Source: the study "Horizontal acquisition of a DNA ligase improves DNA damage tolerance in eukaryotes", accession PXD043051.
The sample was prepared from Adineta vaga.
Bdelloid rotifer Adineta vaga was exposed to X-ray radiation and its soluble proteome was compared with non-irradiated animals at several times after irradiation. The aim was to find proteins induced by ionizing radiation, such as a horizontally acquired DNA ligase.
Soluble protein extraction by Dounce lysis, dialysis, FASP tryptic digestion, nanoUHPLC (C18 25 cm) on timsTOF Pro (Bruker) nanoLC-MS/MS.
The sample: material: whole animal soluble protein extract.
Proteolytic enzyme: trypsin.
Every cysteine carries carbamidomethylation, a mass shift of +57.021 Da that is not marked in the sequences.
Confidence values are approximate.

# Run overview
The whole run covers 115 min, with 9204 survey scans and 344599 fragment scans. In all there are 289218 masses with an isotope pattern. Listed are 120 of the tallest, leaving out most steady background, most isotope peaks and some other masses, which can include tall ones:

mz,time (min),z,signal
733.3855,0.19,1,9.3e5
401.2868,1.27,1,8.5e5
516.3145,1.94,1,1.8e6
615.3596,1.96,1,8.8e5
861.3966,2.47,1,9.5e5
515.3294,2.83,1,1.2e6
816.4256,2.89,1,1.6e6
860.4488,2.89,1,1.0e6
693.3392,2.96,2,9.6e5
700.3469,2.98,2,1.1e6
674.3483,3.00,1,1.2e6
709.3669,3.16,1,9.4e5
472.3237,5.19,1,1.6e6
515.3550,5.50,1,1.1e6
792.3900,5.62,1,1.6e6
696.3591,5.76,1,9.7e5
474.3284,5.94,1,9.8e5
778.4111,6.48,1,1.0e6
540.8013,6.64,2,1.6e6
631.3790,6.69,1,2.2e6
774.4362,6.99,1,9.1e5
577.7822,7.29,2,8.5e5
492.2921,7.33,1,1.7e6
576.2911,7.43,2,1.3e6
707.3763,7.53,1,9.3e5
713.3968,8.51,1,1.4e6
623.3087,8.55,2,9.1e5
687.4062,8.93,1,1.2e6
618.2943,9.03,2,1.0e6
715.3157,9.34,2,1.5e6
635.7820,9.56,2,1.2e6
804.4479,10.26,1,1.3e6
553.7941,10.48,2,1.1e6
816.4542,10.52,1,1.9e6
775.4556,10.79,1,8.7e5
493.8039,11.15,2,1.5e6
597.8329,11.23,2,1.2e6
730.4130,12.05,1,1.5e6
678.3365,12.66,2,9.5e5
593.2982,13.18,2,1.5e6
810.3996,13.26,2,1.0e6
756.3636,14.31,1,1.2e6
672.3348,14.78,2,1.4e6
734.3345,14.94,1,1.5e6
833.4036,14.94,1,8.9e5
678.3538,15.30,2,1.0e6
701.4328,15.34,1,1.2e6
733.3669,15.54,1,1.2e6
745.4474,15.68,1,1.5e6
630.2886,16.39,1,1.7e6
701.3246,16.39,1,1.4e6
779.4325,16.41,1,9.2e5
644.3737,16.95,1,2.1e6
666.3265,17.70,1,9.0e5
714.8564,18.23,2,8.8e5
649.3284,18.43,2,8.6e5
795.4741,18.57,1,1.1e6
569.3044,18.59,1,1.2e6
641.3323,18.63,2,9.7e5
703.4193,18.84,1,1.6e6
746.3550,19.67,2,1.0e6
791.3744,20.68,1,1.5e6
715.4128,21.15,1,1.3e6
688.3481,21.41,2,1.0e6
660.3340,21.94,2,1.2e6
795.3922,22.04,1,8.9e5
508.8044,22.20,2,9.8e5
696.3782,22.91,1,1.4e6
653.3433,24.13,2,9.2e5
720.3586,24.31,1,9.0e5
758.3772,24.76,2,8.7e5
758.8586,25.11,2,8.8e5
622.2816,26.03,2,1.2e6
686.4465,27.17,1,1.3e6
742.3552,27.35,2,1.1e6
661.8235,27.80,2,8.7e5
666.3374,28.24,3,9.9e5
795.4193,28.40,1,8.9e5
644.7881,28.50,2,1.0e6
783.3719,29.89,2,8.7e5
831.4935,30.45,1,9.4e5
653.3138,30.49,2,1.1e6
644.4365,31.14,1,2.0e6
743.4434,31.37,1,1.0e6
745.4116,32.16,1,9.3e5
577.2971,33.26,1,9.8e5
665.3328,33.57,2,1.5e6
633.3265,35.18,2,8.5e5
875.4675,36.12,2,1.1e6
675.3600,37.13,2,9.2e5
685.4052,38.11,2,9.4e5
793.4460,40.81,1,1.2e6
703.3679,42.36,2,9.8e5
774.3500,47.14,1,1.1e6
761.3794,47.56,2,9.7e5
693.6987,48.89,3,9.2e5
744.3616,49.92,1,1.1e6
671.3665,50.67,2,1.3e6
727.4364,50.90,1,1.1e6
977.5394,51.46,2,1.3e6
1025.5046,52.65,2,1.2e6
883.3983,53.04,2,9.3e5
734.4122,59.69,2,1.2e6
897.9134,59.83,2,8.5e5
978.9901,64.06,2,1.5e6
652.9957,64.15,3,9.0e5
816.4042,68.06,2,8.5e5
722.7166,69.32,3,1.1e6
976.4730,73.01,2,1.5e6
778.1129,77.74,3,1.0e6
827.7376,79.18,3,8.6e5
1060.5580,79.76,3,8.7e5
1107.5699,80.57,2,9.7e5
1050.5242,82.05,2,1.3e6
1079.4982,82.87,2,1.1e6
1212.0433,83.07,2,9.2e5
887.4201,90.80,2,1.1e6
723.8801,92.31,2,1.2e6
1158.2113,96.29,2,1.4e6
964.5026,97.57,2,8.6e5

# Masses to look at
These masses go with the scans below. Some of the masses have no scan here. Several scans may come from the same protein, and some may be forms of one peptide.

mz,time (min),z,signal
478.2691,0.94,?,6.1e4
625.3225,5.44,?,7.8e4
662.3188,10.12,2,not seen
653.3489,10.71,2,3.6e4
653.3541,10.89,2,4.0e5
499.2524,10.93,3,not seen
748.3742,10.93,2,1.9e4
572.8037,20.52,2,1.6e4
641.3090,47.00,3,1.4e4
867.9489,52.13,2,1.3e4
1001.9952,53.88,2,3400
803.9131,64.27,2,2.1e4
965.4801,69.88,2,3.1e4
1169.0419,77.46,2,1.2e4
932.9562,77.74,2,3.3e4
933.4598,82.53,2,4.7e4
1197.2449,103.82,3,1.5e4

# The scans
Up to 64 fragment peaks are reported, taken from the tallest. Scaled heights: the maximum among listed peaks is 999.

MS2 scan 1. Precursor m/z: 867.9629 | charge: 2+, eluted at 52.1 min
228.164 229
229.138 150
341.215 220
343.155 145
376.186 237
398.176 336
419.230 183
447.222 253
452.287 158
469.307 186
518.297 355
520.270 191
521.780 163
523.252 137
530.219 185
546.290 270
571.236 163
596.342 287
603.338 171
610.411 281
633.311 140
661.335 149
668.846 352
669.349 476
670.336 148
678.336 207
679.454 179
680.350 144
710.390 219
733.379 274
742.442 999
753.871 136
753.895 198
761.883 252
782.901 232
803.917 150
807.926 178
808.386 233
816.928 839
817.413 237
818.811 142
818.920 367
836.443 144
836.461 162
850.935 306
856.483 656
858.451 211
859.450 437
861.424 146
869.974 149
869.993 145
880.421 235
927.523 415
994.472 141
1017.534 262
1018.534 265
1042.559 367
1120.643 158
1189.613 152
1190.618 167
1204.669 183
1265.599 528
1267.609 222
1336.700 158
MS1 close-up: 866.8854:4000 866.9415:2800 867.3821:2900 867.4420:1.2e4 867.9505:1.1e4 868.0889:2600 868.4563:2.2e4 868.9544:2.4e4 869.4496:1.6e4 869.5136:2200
Identified fragments:
mz,ion
742.44,y6
856.48,y7
669.35,y11^2 13C
859.45,precursor-NH3^2
927.52,y8
1042.56,y9
518.30,a5
668.85,y11^2
596.34,int PEIQK
733.38,y12^2
546.29,b5
447.22,int AVEF
376.19,int VEF
808.39,b7
782.90,y13^2
1190.62,y10 13C
521.78,y9^2
1336.70,y11
1189.61,y10
861.42,b8-H2O
523.25,int VEFF
Best candidate: VAVEFFDANPEIQKK (firm)
Protein: Mitotic checkpoint protein BUB3 (EDS130_LOCUS10837, A0A814B822, Adineta ricciae)

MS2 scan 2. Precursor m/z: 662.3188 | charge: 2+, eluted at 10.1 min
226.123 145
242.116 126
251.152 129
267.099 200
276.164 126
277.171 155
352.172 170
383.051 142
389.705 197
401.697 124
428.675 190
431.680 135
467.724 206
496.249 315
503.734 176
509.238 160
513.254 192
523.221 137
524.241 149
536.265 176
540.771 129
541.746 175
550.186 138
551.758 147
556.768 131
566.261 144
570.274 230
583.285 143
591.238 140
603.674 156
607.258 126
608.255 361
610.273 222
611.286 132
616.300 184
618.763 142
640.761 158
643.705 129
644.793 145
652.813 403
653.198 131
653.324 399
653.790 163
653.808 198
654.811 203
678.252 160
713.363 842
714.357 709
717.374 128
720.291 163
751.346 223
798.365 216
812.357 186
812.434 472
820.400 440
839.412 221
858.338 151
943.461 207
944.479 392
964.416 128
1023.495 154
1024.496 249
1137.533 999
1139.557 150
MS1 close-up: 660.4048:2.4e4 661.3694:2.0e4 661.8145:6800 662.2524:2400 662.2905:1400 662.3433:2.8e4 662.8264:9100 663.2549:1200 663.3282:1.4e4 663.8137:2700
Identified fragments:
mz,ion
1137.53,y10
713.36,y6
812.43,y7
652.81,precursor-H2O^2
610.27,b6
943.46,y8
616.30,y5
540.77,y9^2
Best candidate: NAGHMVPTDQPR isolated at M+1 (firm)
Protein: Carboxypeptidase (XAT740_LOCUS33246, A0A815JMY1, Adineta ricciae)

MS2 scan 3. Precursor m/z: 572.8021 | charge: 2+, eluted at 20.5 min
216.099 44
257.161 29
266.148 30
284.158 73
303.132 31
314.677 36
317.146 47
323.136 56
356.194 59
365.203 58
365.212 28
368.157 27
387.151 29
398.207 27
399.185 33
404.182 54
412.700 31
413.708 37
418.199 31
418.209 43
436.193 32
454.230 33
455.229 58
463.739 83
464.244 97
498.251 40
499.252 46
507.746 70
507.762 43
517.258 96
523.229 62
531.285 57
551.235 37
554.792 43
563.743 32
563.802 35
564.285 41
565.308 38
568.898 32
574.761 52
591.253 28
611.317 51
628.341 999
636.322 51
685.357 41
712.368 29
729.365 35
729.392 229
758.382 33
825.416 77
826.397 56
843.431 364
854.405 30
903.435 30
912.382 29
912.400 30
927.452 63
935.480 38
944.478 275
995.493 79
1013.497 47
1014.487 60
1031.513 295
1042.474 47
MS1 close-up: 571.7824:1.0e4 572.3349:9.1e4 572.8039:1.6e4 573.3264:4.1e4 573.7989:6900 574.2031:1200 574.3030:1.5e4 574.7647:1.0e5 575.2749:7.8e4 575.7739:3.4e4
Identified fragments:
mz,ion
628.34,y5
843.43,y7
1031.51,y9
944.48,y8
729.39,y6
464.24,y8-H2O^2 13C
517.26,b5
463.74,y8-H2O^2
825.42,y7-H2O
284.16,b3-H2O
507.75,y9-NH3^2
927.45,y8-NH3
1014.49,y9-NH3
356.19,y6-H2O^2
365.20,y6^2
531.29,y4
826.40,y7-NH3
611.32,y5-NH3
317.15,int TNT
1013.50,y9-H2O
499.25,b5-H2O
216.10,int TN
418.21,y3
564.29,precursor-NH3^2
413.71,y7-NH3^2
314.68,y5^2
563.80,precursor-H2O^2
454.23,int PIEN
399.19,b4-NH3
303.13,int STN
712.37,y6-NH3
398.21,b4-H2O
Best candidate: ISTNTPIENR (firm)
Protein: Mitotic checkpoint protein BUB3 (EDS130_LOCUS10837, A0A814B822, Adineta ricciae)

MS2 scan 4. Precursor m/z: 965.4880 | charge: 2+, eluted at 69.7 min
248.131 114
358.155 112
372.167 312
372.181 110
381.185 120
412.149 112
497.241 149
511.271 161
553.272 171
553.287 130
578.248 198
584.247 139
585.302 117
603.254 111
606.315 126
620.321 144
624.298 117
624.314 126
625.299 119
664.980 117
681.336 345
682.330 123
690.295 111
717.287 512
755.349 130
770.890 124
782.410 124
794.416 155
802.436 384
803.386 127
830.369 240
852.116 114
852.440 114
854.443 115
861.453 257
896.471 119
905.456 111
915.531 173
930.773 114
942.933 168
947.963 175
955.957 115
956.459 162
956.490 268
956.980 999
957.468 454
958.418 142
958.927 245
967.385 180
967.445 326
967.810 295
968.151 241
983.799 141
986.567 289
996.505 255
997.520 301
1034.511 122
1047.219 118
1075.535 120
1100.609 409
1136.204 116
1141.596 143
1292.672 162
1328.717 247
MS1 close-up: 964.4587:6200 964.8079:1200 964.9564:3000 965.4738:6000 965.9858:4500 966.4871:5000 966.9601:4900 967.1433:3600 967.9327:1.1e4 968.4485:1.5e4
Identified fragments:
mz,ion
956.98,precursor-NH3^2
717.29,b6
1100.61,y10
802.44,y7
372.17,b3
986.57,y9
956.49,precursor-H2O^2
861.45,y15^2
1328.72,y12
830.37,b7
915.53,y8
584.25,b5-H2O
852.44,y15-H2O^2
Best candidate: AHYTEDLNALNSLLAER (firm)
Protein: Centrosome and spindle pole-associated protein 1 (XAT740_LOCUS10017, A0A814C6V1, Adineta ricciae)

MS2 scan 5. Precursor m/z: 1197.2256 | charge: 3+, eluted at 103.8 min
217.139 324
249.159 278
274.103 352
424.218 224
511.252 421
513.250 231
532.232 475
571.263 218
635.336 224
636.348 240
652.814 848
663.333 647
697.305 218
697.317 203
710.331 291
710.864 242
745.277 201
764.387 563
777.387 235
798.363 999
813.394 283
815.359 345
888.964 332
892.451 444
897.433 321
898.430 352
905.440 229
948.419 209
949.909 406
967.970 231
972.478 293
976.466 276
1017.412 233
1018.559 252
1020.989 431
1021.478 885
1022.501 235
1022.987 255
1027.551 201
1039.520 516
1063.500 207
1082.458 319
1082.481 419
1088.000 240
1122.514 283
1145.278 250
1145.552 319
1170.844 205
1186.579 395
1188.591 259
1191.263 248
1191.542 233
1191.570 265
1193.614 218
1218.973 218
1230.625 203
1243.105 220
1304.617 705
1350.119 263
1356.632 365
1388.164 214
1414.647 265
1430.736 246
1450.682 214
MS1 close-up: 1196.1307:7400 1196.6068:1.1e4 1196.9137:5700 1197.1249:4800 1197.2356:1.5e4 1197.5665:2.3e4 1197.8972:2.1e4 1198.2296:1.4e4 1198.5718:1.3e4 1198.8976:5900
Identified fragments:
mz,ion
663.33,b6
764.39,b7
1039.52,b9
532.23,b5-H2O
892.45,b8
1186.58,b10
1414.65,y13-H2O
1022.50,b9-NH3
Best candidate: DLYSALTQFFQIYTDYAN(deam)NPFYVTGESYAGK isolated at M+2 (speculative) / DLYSALTQFFQIYTDYANN(deam)PFYVTGESYAGK isolated at M+2 (speculative) / DLYSALTQFFQIYTDYANNPFYVTGESYAGK isolated at M+3 (speculative) / DLYSALTQFFQ(deam)IYTDYANNPFYVTGESYAGK isolated at M+2 (speculative)
The 1 Da shift has two readings: isotope or deamidation.
Protein: Carboxypeptidase (XAT740_LOCUS33246, A0A815JMY1, Adineta ricciae), if the peptide is right

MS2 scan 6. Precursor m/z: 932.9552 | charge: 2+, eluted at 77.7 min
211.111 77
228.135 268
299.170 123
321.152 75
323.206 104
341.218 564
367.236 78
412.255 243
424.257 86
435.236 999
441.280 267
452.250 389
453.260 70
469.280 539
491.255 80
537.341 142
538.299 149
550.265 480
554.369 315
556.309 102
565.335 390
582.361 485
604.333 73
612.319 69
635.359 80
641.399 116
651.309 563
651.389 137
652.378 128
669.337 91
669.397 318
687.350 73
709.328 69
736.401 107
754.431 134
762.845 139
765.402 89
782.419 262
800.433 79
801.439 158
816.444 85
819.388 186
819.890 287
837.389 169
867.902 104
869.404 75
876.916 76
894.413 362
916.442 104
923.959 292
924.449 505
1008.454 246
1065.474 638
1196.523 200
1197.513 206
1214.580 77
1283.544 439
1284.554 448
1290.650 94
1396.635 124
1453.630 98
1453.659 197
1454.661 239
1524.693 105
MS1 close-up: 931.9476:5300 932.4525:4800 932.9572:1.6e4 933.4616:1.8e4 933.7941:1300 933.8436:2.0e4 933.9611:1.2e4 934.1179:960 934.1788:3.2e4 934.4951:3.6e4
Identified fragments:
mz,ion
435.24,y3
1065.47,y9
341.22,b3
651.31,y5
469.28,b5
924.45,precursor-NH3^2
582.36,b6
550.27,y4
1284.55,y11 13C
1283.54,y11
565.34,b6-NH3
452.25,b5-NH3
894.41,y7
669.40,b7
554.37,a6
923.96,precursor-H2O^2
819.89,y15^2 13C
228.14,b2
441.28,a5
782.42,b8-H2O
1008.45,y8
412.26,b4
1454.66,y13 13C
1196.52,y10
1453.66,y13
819.39,y15^2
837.39,y6
762.85,y14^2
651.39,b7-H2O
1396.64,y12
299.17,int NLA
641.40,a7
1524.69,y14
323.21,b3-H2O
867.90,y16-NH3^2
800.43,b8
211.11,b2-NH3
321.15,y2-NH3
Best candidate: INLAGLSMGNGWTDPYR (firm)
Protein: Carboxypeptidase (XAT740_LOCUS33246, A0A815JMY1, Adineta ricciae)

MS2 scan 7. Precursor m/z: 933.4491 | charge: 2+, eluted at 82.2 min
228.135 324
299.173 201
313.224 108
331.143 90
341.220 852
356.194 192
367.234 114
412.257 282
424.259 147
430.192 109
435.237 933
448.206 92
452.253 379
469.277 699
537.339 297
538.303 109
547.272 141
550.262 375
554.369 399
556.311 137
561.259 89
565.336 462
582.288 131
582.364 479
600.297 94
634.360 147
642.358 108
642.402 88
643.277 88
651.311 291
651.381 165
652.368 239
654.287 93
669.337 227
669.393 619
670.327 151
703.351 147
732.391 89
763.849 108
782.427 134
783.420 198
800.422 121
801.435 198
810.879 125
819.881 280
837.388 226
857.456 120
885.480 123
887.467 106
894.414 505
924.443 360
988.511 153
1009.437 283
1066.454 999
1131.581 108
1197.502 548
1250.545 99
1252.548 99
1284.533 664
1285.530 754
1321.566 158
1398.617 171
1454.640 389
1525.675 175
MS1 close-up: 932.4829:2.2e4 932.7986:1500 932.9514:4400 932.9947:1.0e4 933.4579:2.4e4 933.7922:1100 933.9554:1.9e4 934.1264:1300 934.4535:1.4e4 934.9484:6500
Compared with scan 6, this peptide measures about 0.99 Da heavier. Recurring here: that scan's b5, b6, b7, y3, y4, y5, y6 and y7. Shifted by that mass: scan 6's y8 to 1009.44, y9 to 1066.45, y10 to 1197.50, y11 to 1284.53, y13 to 1454.64.
Identified fragments:
mz,ion
1066.45,y9
435.24,y3
341.22,b3
1285.53,y11 13C
469.28,b5
1284.53,y11
669.39,b7
1197.50,y10
894.41,y7
582.36,b6
565.34,b6-NH3
554.37,a6
1454.64,y13
452.25,b5-NH3
550.26,y4
924.44,precursor-H2O^2
228.14,b2
651.31,y5
1009.44,y8
412.26,b4
819.88,y15^2
652.37,b7-NH3
837.39,y6
299.17,int NLA
356.19,int NLAG
1525.68,y14
651.38,b7-H2O
782.43,b8-H2O
810.88,y15-H2O^2
857.46,b9
313.22,a3
Best candidate: INLAGLSMGN(deam)GWTDPYR (firm)
Protein: Carboxypeptidase (XAT740_LOCUS33246, A0A815JMY1, Adineta ricciae)

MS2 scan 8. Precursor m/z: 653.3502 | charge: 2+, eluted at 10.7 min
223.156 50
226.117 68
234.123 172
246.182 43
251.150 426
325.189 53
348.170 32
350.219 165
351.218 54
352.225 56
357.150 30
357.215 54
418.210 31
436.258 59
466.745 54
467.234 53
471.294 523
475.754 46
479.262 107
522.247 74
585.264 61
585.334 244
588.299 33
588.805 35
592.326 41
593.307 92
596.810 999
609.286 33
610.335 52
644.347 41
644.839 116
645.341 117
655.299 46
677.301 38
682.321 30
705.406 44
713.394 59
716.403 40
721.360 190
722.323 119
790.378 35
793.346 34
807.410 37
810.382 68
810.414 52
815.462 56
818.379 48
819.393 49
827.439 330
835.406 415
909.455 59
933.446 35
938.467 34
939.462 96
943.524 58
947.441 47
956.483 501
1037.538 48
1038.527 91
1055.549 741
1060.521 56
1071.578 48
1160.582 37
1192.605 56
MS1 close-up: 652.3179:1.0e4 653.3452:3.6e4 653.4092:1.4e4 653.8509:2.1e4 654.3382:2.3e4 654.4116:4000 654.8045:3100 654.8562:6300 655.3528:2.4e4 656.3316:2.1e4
Identified fragments:
mz,ion
596.81,y10^2
1055.55,y9
471.29,y4
956.48,y8
251.15,b2
835.41,b7
827.44,y7
585.33,y5
721.36,b6
350.22,b3
645.34,precursor-NH3^2 13C
644.84,precursor-NH3^2
479.26,b4
939.46,y8-NH3
593.31,b5
1038.53,y9-NH3
522.25,b9-NH3^2
226.12,int PQ
713.39,y6
1192.61,y10
1060.52,b9
357.22,y3-NH3
325.19,int PQV
810.41,y7-NH3
223.16,a2
1037.54,y9-H2O
818.38,b7-NH3
246.18,y2
644.35,precursor-H2O^2
807.41,a7
588.81,y10-NH3^2 13C
938.47,y8-H2O
588.30,y10-NH3^2
418.21,b7^2
357.15,int NQN
Best candidate: IHVENQNPQVK (firm)
Protein: Carboxypeptidase (XAT740_LOCUS33246, A0A815JMY1, Adineta ricciae)

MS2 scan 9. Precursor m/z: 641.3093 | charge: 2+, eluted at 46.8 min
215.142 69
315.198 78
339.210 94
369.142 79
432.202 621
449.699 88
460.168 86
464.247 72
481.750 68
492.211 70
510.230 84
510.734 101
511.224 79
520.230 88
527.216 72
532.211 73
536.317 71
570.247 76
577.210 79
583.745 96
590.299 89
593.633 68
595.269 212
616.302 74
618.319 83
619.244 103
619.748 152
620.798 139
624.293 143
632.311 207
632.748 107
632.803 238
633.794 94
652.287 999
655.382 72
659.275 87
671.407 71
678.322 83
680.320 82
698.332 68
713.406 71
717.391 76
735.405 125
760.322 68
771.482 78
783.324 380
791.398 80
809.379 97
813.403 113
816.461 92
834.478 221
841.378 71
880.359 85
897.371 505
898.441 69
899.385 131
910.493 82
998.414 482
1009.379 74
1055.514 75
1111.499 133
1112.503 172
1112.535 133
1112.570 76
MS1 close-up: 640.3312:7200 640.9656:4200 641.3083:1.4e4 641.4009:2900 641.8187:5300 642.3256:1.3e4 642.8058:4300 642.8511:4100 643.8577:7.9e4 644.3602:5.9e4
Identified fragments:
mz,ion
652.29,y5
432.20,y3
897.37,y7
998.41,y8
783.32,y6
632.80,precursor-NH3^2
595.27,y4
632.31,precursor-H2O^2
1112.50,y9 13C
1111.50,y9
880.36,y7-NH3
Best candidate: GILTNMGYPCR (firm)
Protein: Mitotic checkpoint protein BUB3 (EDS130_LOCUS10837, A0A814B822, Adineta ricciae)

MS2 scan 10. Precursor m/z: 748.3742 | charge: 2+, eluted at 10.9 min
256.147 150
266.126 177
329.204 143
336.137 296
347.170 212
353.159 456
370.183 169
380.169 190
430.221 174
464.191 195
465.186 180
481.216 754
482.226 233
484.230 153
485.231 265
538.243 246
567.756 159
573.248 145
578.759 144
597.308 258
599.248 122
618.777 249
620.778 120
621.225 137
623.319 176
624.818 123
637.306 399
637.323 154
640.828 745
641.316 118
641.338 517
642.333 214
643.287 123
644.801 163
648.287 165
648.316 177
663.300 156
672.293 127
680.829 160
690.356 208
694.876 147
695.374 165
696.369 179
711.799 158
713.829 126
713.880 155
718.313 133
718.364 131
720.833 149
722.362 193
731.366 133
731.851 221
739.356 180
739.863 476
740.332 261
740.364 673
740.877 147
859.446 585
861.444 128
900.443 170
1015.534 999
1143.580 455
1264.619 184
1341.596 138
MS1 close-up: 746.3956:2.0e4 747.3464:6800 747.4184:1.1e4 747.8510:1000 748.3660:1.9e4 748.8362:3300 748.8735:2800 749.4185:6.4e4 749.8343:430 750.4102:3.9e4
Identified fragments:
mz,ion
1015.53,y9
481.22,b4
640.83,y11^2
740.36,precursor-NH3^2 13C
859.45,y7
739.86,precursor-NH3^2
353.16,b3
1143.58,y10
637.31,b6
336.14,b3-NH3
597.31,y5
538.24,b5
347.17,y3
464.19,b4-NH3
380.17,int NHQ
1264.62,b11
739.36,precursor-H2O^2
696.37,y6
266.13,int HQ
430.22,y7^2
484.23,y4
Best candidate: TNHQGVYVIHDGR (firm)
Protein: Mitotic checkpoint protein BUB3 (EDS130_LOCUS10837, A0A814B822, Adineta ricciae)

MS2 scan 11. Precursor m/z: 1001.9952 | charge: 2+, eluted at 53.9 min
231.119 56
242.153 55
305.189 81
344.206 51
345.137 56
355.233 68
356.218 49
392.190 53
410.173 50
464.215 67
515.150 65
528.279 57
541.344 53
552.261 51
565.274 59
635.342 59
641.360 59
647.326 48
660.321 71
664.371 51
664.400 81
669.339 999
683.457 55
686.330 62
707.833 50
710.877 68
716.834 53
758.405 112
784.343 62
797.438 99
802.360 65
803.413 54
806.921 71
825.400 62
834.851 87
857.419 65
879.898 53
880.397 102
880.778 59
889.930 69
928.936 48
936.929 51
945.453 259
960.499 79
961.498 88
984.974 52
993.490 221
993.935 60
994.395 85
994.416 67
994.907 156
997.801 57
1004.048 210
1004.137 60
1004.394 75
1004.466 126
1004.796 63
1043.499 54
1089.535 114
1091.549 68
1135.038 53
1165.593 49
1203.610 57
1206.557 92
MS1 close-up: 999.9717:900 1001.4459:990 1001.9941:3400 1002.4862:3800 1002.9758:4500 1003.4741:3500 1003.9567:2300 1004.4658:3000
Identified fragments:
mz,ion
669.34,y5
945.45,y15^2
993.49,precursor-NH3^2
1089.54,y8
880.40,y14-NH3^2
797.44,y6
1206.56,b10
961.50,y7 13C
960.50,y7
355.23,b3
686.33,b6
784.34,b7-NH3
242.15,int LQ
1043.50,b9
716.83,y11^2
879.90,y14-H2O^2
936.93,y15-NH3^2
707.83,b12-NH3^2
Best candidate: ILQTDDDLEYKPSYFR (firm)
Protein: Centrosome and spindle pole-associated protein 1 (XAT740_LOCUS10017, A0A814C6V1, Adineta ricciae)

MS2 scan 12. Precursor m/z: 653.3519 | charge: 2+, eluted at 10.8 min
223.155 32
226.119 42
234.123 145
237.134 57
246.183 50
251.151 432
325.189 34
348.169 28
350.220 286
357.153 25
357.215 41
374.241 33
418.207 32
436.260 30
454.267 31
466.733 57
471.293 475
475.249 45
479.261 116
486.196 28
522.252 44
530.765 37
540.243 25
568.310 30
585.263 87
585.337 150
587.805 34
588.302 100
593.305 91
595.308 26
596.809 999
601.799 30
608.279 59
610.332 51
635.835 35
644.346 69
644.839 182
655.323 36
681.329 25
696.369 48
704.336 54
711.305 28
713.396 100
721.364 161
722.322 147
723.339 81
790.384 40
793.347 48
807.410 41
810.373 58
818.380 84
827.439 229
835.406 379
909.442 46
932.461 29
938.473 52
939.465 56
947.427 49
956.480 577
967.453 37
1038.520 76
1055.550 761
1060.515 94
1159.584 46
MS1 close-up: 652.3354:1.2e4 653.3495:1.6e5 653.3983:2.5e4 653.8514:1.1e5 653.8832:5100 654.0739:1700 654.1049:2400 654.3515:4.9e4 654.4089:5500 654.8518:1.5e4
The same precursor as scan 8 and at about the same time. Shared peaks include that scan's y2, y4, y5, y6, y7, y8, y9 and y10^2.
Identified fragments:
mz,ion
596.81,y10^2
1055.55,y9
956.48,y8
471.29,y4
251.15,b2
835.41,b7
350.22,b3
827.44,y7
644.84,precursor-NH3^2
721.36,b6
585.34,y5
479.26,b4
713.40,y6
1060.52,b9
593.31,b5
818.38,b7-NH3
1038.52,y9-NH3
644.35,precursor-H2O^2
237.13,int HV
466.73,b8^2
704.34,b6-NH3
938.47,y8-H2O
246.18,y2
696.37,y6-NH3
1159.58,b10
522.25,b9-NH3^2
226.12,int PQ
357.22,y3-NH3
807.41,a7
530.77,b9^2
587.81,y10-H2O^2
325.19,int PQV
374.24,y3
223.16,a2
418.21,b7^2
454.27,y4-NH3
568.31,y5-NH3
932.46,b8
486.20,int ENQN
357.15,int NQN
Best candidate: IHVENQNPQVK (firm)
Protein: Carboxypeptidase (XAT740_LOCUS33246, A0A815JMY1, Adineta ricciae)

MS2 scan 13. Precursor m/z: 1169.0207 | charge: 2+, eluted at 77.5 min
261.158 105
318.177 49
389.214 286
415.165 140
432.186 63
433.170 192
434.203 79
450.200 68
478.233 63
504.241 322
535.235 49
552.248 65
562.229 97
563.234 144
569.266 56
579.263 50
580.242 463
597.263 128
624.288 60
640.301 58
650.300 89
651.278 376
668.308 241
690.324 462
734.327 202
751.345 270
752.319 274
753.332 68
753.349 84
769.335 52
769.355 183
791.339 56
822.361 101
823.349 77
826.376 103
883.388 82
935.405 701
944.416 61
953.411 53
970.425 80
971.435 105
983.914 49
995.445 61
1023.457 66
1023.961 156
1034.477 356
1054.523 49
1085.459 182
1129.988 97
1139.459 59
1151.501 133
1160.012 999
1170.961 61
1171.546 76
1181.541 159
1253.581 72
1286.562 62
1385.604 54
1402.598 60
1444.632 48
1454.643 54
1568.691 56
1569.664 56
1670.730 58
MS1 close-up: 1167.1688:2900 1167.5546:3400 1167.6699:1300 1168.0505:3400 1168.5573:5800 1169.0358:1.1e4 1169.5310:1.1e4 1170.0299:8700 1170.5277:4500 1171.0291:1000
Identified fragments:
mz,ion
1160.01,precursor-H2O^2
935.41,y8
580.24,b5-NH3
690.32,y6
651.28,b6-NH3
1034.48,y9
504.24,y5
389.21,y4
752.32,b7-NH3
751.35,b7-H2O
668.31,b6
433.17,b4-NH3
769.36,b7
1085.46,b11
1181.54,y10
1023.96,y20^2 13C
597.26,b5
261.16,y2
826.38,b8
650.30,b6-H2O
883.39,b9
970.43,b10
450.20,b4
1023.46,y20^2
432.19,b4-H2O
944.42,y18^2
1139.46,b12-NH3
1568.69,y15
1385.60,b14-NH3
1454.64,y13
953.41,b10-NH3
579.26,b5-H2O
Best candidate: QYGTFATGGSDAFVNMWDGANK (firm)
Protein: Mitotic checkpoint protein BUB3 (EDS130_LOCUS10837, A0A814B822, Adineta ricciae)

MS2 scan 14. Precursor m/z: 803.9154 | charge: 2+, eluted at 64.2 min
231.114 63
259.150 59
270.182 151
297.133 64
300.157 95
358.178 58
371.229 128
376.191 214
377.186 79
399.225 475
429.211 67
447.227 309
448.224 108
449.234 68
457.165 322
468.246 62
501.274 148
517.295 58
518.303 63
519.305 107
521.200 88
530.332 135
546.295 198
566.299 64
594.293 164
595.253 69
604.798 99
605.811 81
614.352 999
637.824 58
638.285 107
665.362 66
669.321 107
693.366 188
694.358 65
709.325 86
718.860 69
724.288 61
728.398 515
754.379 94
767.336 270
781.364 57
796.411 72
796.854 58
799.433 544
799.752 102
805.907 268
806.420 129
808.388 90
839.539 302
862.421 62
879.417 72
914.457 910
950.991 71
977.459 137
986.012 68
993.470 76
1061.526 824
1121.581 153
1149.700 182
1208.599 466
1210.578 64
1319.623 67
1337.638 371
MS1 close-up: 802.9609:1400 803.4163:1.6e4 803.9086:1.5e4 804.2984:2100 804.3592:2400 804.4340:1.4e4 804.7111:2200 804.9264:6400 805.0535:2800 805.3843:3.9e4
Compared with scan 1, this peptide measures about 128.10 Da lighter. Recurring here: that scan's b5 and b7. Moved by the same mass: scan 1's y6 to 614.35 (y5 here), y7 to 728.40 (y6 here), y8 to 799.43 (y7 here), y9 to 914.46 (y8 here), y10 to 1061.53 (y9 here).
Identified fragments:
mz,ion
614.35,y5
914.46,y8
1061.53,y9
799.43,y7
728.40,y6
399.23,b4
1208.60,y10
1337.64,y11
447.23,int AVEF
376.19,int VEF
546.30,b5
693.37,b6
270.18,b3
371.23,y3-NH3
669.32,y11^2
604.80,y10^2
300.16,int AVE
754.38,y13^2
808.39,b7
993.47,b9
879.42,b8
718.86,y12^2
1319.62,y11-H2O
518.30,a5
468.25,int PEIQ
358.18,int VEF-H2O
517.30,y4
Best candidate: VAVEFFDANPEIQK (firm)
Protein: Mitotic checkpoint protein BUB3 (EDS130_LOCUS10837, A0A814B822, Adineta ricciae)

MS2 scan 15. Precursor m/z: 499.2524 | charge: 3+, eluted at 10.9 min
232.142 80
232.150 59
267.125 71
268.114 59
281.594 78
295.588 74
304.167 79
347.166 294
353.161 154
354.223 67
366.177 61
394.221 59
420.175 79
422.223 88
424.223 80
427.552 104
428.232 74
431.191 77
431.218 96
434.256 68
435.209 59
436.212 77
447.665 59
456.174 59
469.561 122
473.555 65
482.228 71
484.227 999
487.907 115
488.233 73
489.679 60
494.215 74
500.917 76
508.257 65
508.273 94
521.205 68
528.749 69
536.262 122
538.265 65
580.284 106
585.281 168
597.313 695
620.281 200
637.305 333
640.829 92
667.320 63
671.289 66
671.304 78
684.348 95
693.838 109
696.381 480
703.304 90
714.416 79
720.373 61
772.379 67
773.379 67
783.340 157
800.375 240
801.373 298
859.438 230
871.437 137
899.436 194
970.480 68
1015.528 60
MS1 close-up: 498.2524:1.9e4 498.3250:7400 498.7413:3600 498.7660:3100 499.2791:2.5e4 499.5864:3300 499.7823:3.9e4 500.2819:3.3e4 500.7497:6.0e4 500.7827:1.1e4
The same neutral mass as scan 10, at another charge and at about the same time. Recurring here: scan 10's b6, y3, y4, y5, y6, y7, y9 and y11^2.
Identified fragments:
mz,ion
484.23,y4
597.31,y5
696.38,y6
637.31,b6
347.17,y3
800.38,b7
859.44,y7
620.28,b6-NH3
899.44,b8
783.34,b7-NH3
353.16,b3
580.28,y5-NH3
427.55,y11^3
508.27,y9^2
640.83,y11^2
232.14,y2
521.21,b5-NH3
773.38,a7 13C
772.38,a7
366.18,int IHD
1015.53,y9
Best candidate: TNHQGVYVIHDGR (firm)
Protein: Mitotic checkpoint protein BUB3 (EDS130_LOCUS10837, A0A814B822, Adineta ricciae)

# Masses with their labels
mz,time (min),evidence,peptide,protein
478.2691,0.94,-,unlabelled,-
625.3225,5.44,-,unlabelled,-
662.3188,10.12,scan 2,NAGHMVPTDQPR isolated at M+1,Carboxypeptidase (A0A815JMY1)
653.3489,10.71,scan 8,IHVENQNPQVK,Carboxypeptidase (A0A815JMY1)
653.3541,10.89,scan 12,IHVENQNPQVK,Carboxypeptidase (A0A815JMY1)
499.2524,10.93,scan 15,TNHQGVYVIHDGR,Mitotic checkpoint protein BUB3 (A0A814B822)
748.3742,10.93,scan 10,TNHQGVYVIHDGR,Mitotic checkpoint protein BUB3 (A0A814B822)
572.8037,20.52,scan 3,ISTNTPIENR,Mitotic checkpoint protein BUB3 (A0A814B822)
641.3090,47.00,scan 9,GILTNMGYPCR,Mitotic checkpoint protein BUB3 (A0A814B822)
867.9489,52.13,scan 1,VAVEFFDANPEIQKK,Mitotic checkpoint protein BUB3 (A0A814B822)
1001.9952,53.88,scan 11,ILQTDDDLEYKPSYFR,Centrosome and spindle pole-associated protein 1 (A0A814C6V1)
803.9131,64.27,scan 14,VAVEFFDANPEIQK,Mitotic checkpoint protein BUB3 (A0A814B822)
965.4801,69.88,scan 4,AHYTEDLNALNSLLAER,Centrosome and spindle pole-associated protein 1 (A0A814C6V1)
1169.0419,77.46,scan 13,QYGTFATGGSDAFVNMWDGANK,Mitotic checkpoint protein BUB3 (A0A814B822)
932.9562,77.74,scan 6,INLAGLSMGNGWTDPYR,Carboxypeptidase (A0A815JMY1)
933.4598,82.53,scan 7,INLAGLSMGN(deam)GWTDPYR,Carboxypeptidase (A0A815JMY1)
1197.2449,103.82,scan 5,DLYSALTQFFQIYTDYAN(deam)NPFYVTGESYAGK isolated at M+2 (only a guess),"Carboxypeptidase (A0A815JMY1), if the peptide is right"

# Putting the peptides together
- Scans 1, 3, 9, 10, 13, 14 and 15: 6 peptides of Mitotic checkpoint protein BUB3 (EDS130_LOCUS10837, A0A814B822, Adineta ricciae). These scans cover residues 165-174, 203-217, 245-266, 401-413 and 448-458 of its 479 residues.
- Scans 2, 6, 7, 8 and 12: 3 peptides of Carboxypeptidase (XAT740_LOCUS33246, A0A815JMY1, Adineta ricciae). These scans cover residues 220-230, 233-249 and 450-461 of its 474 residues. Scan 5 may belong here too.
- Scans 4 and 11: 2 peptides of Centrosome and spindle pole-associated protein 1 (XAT740_LOCUS10017, A0A814C6V1, Adineta ricciae). These scans cover residues 268-284 and 801-816 of its 940 residues.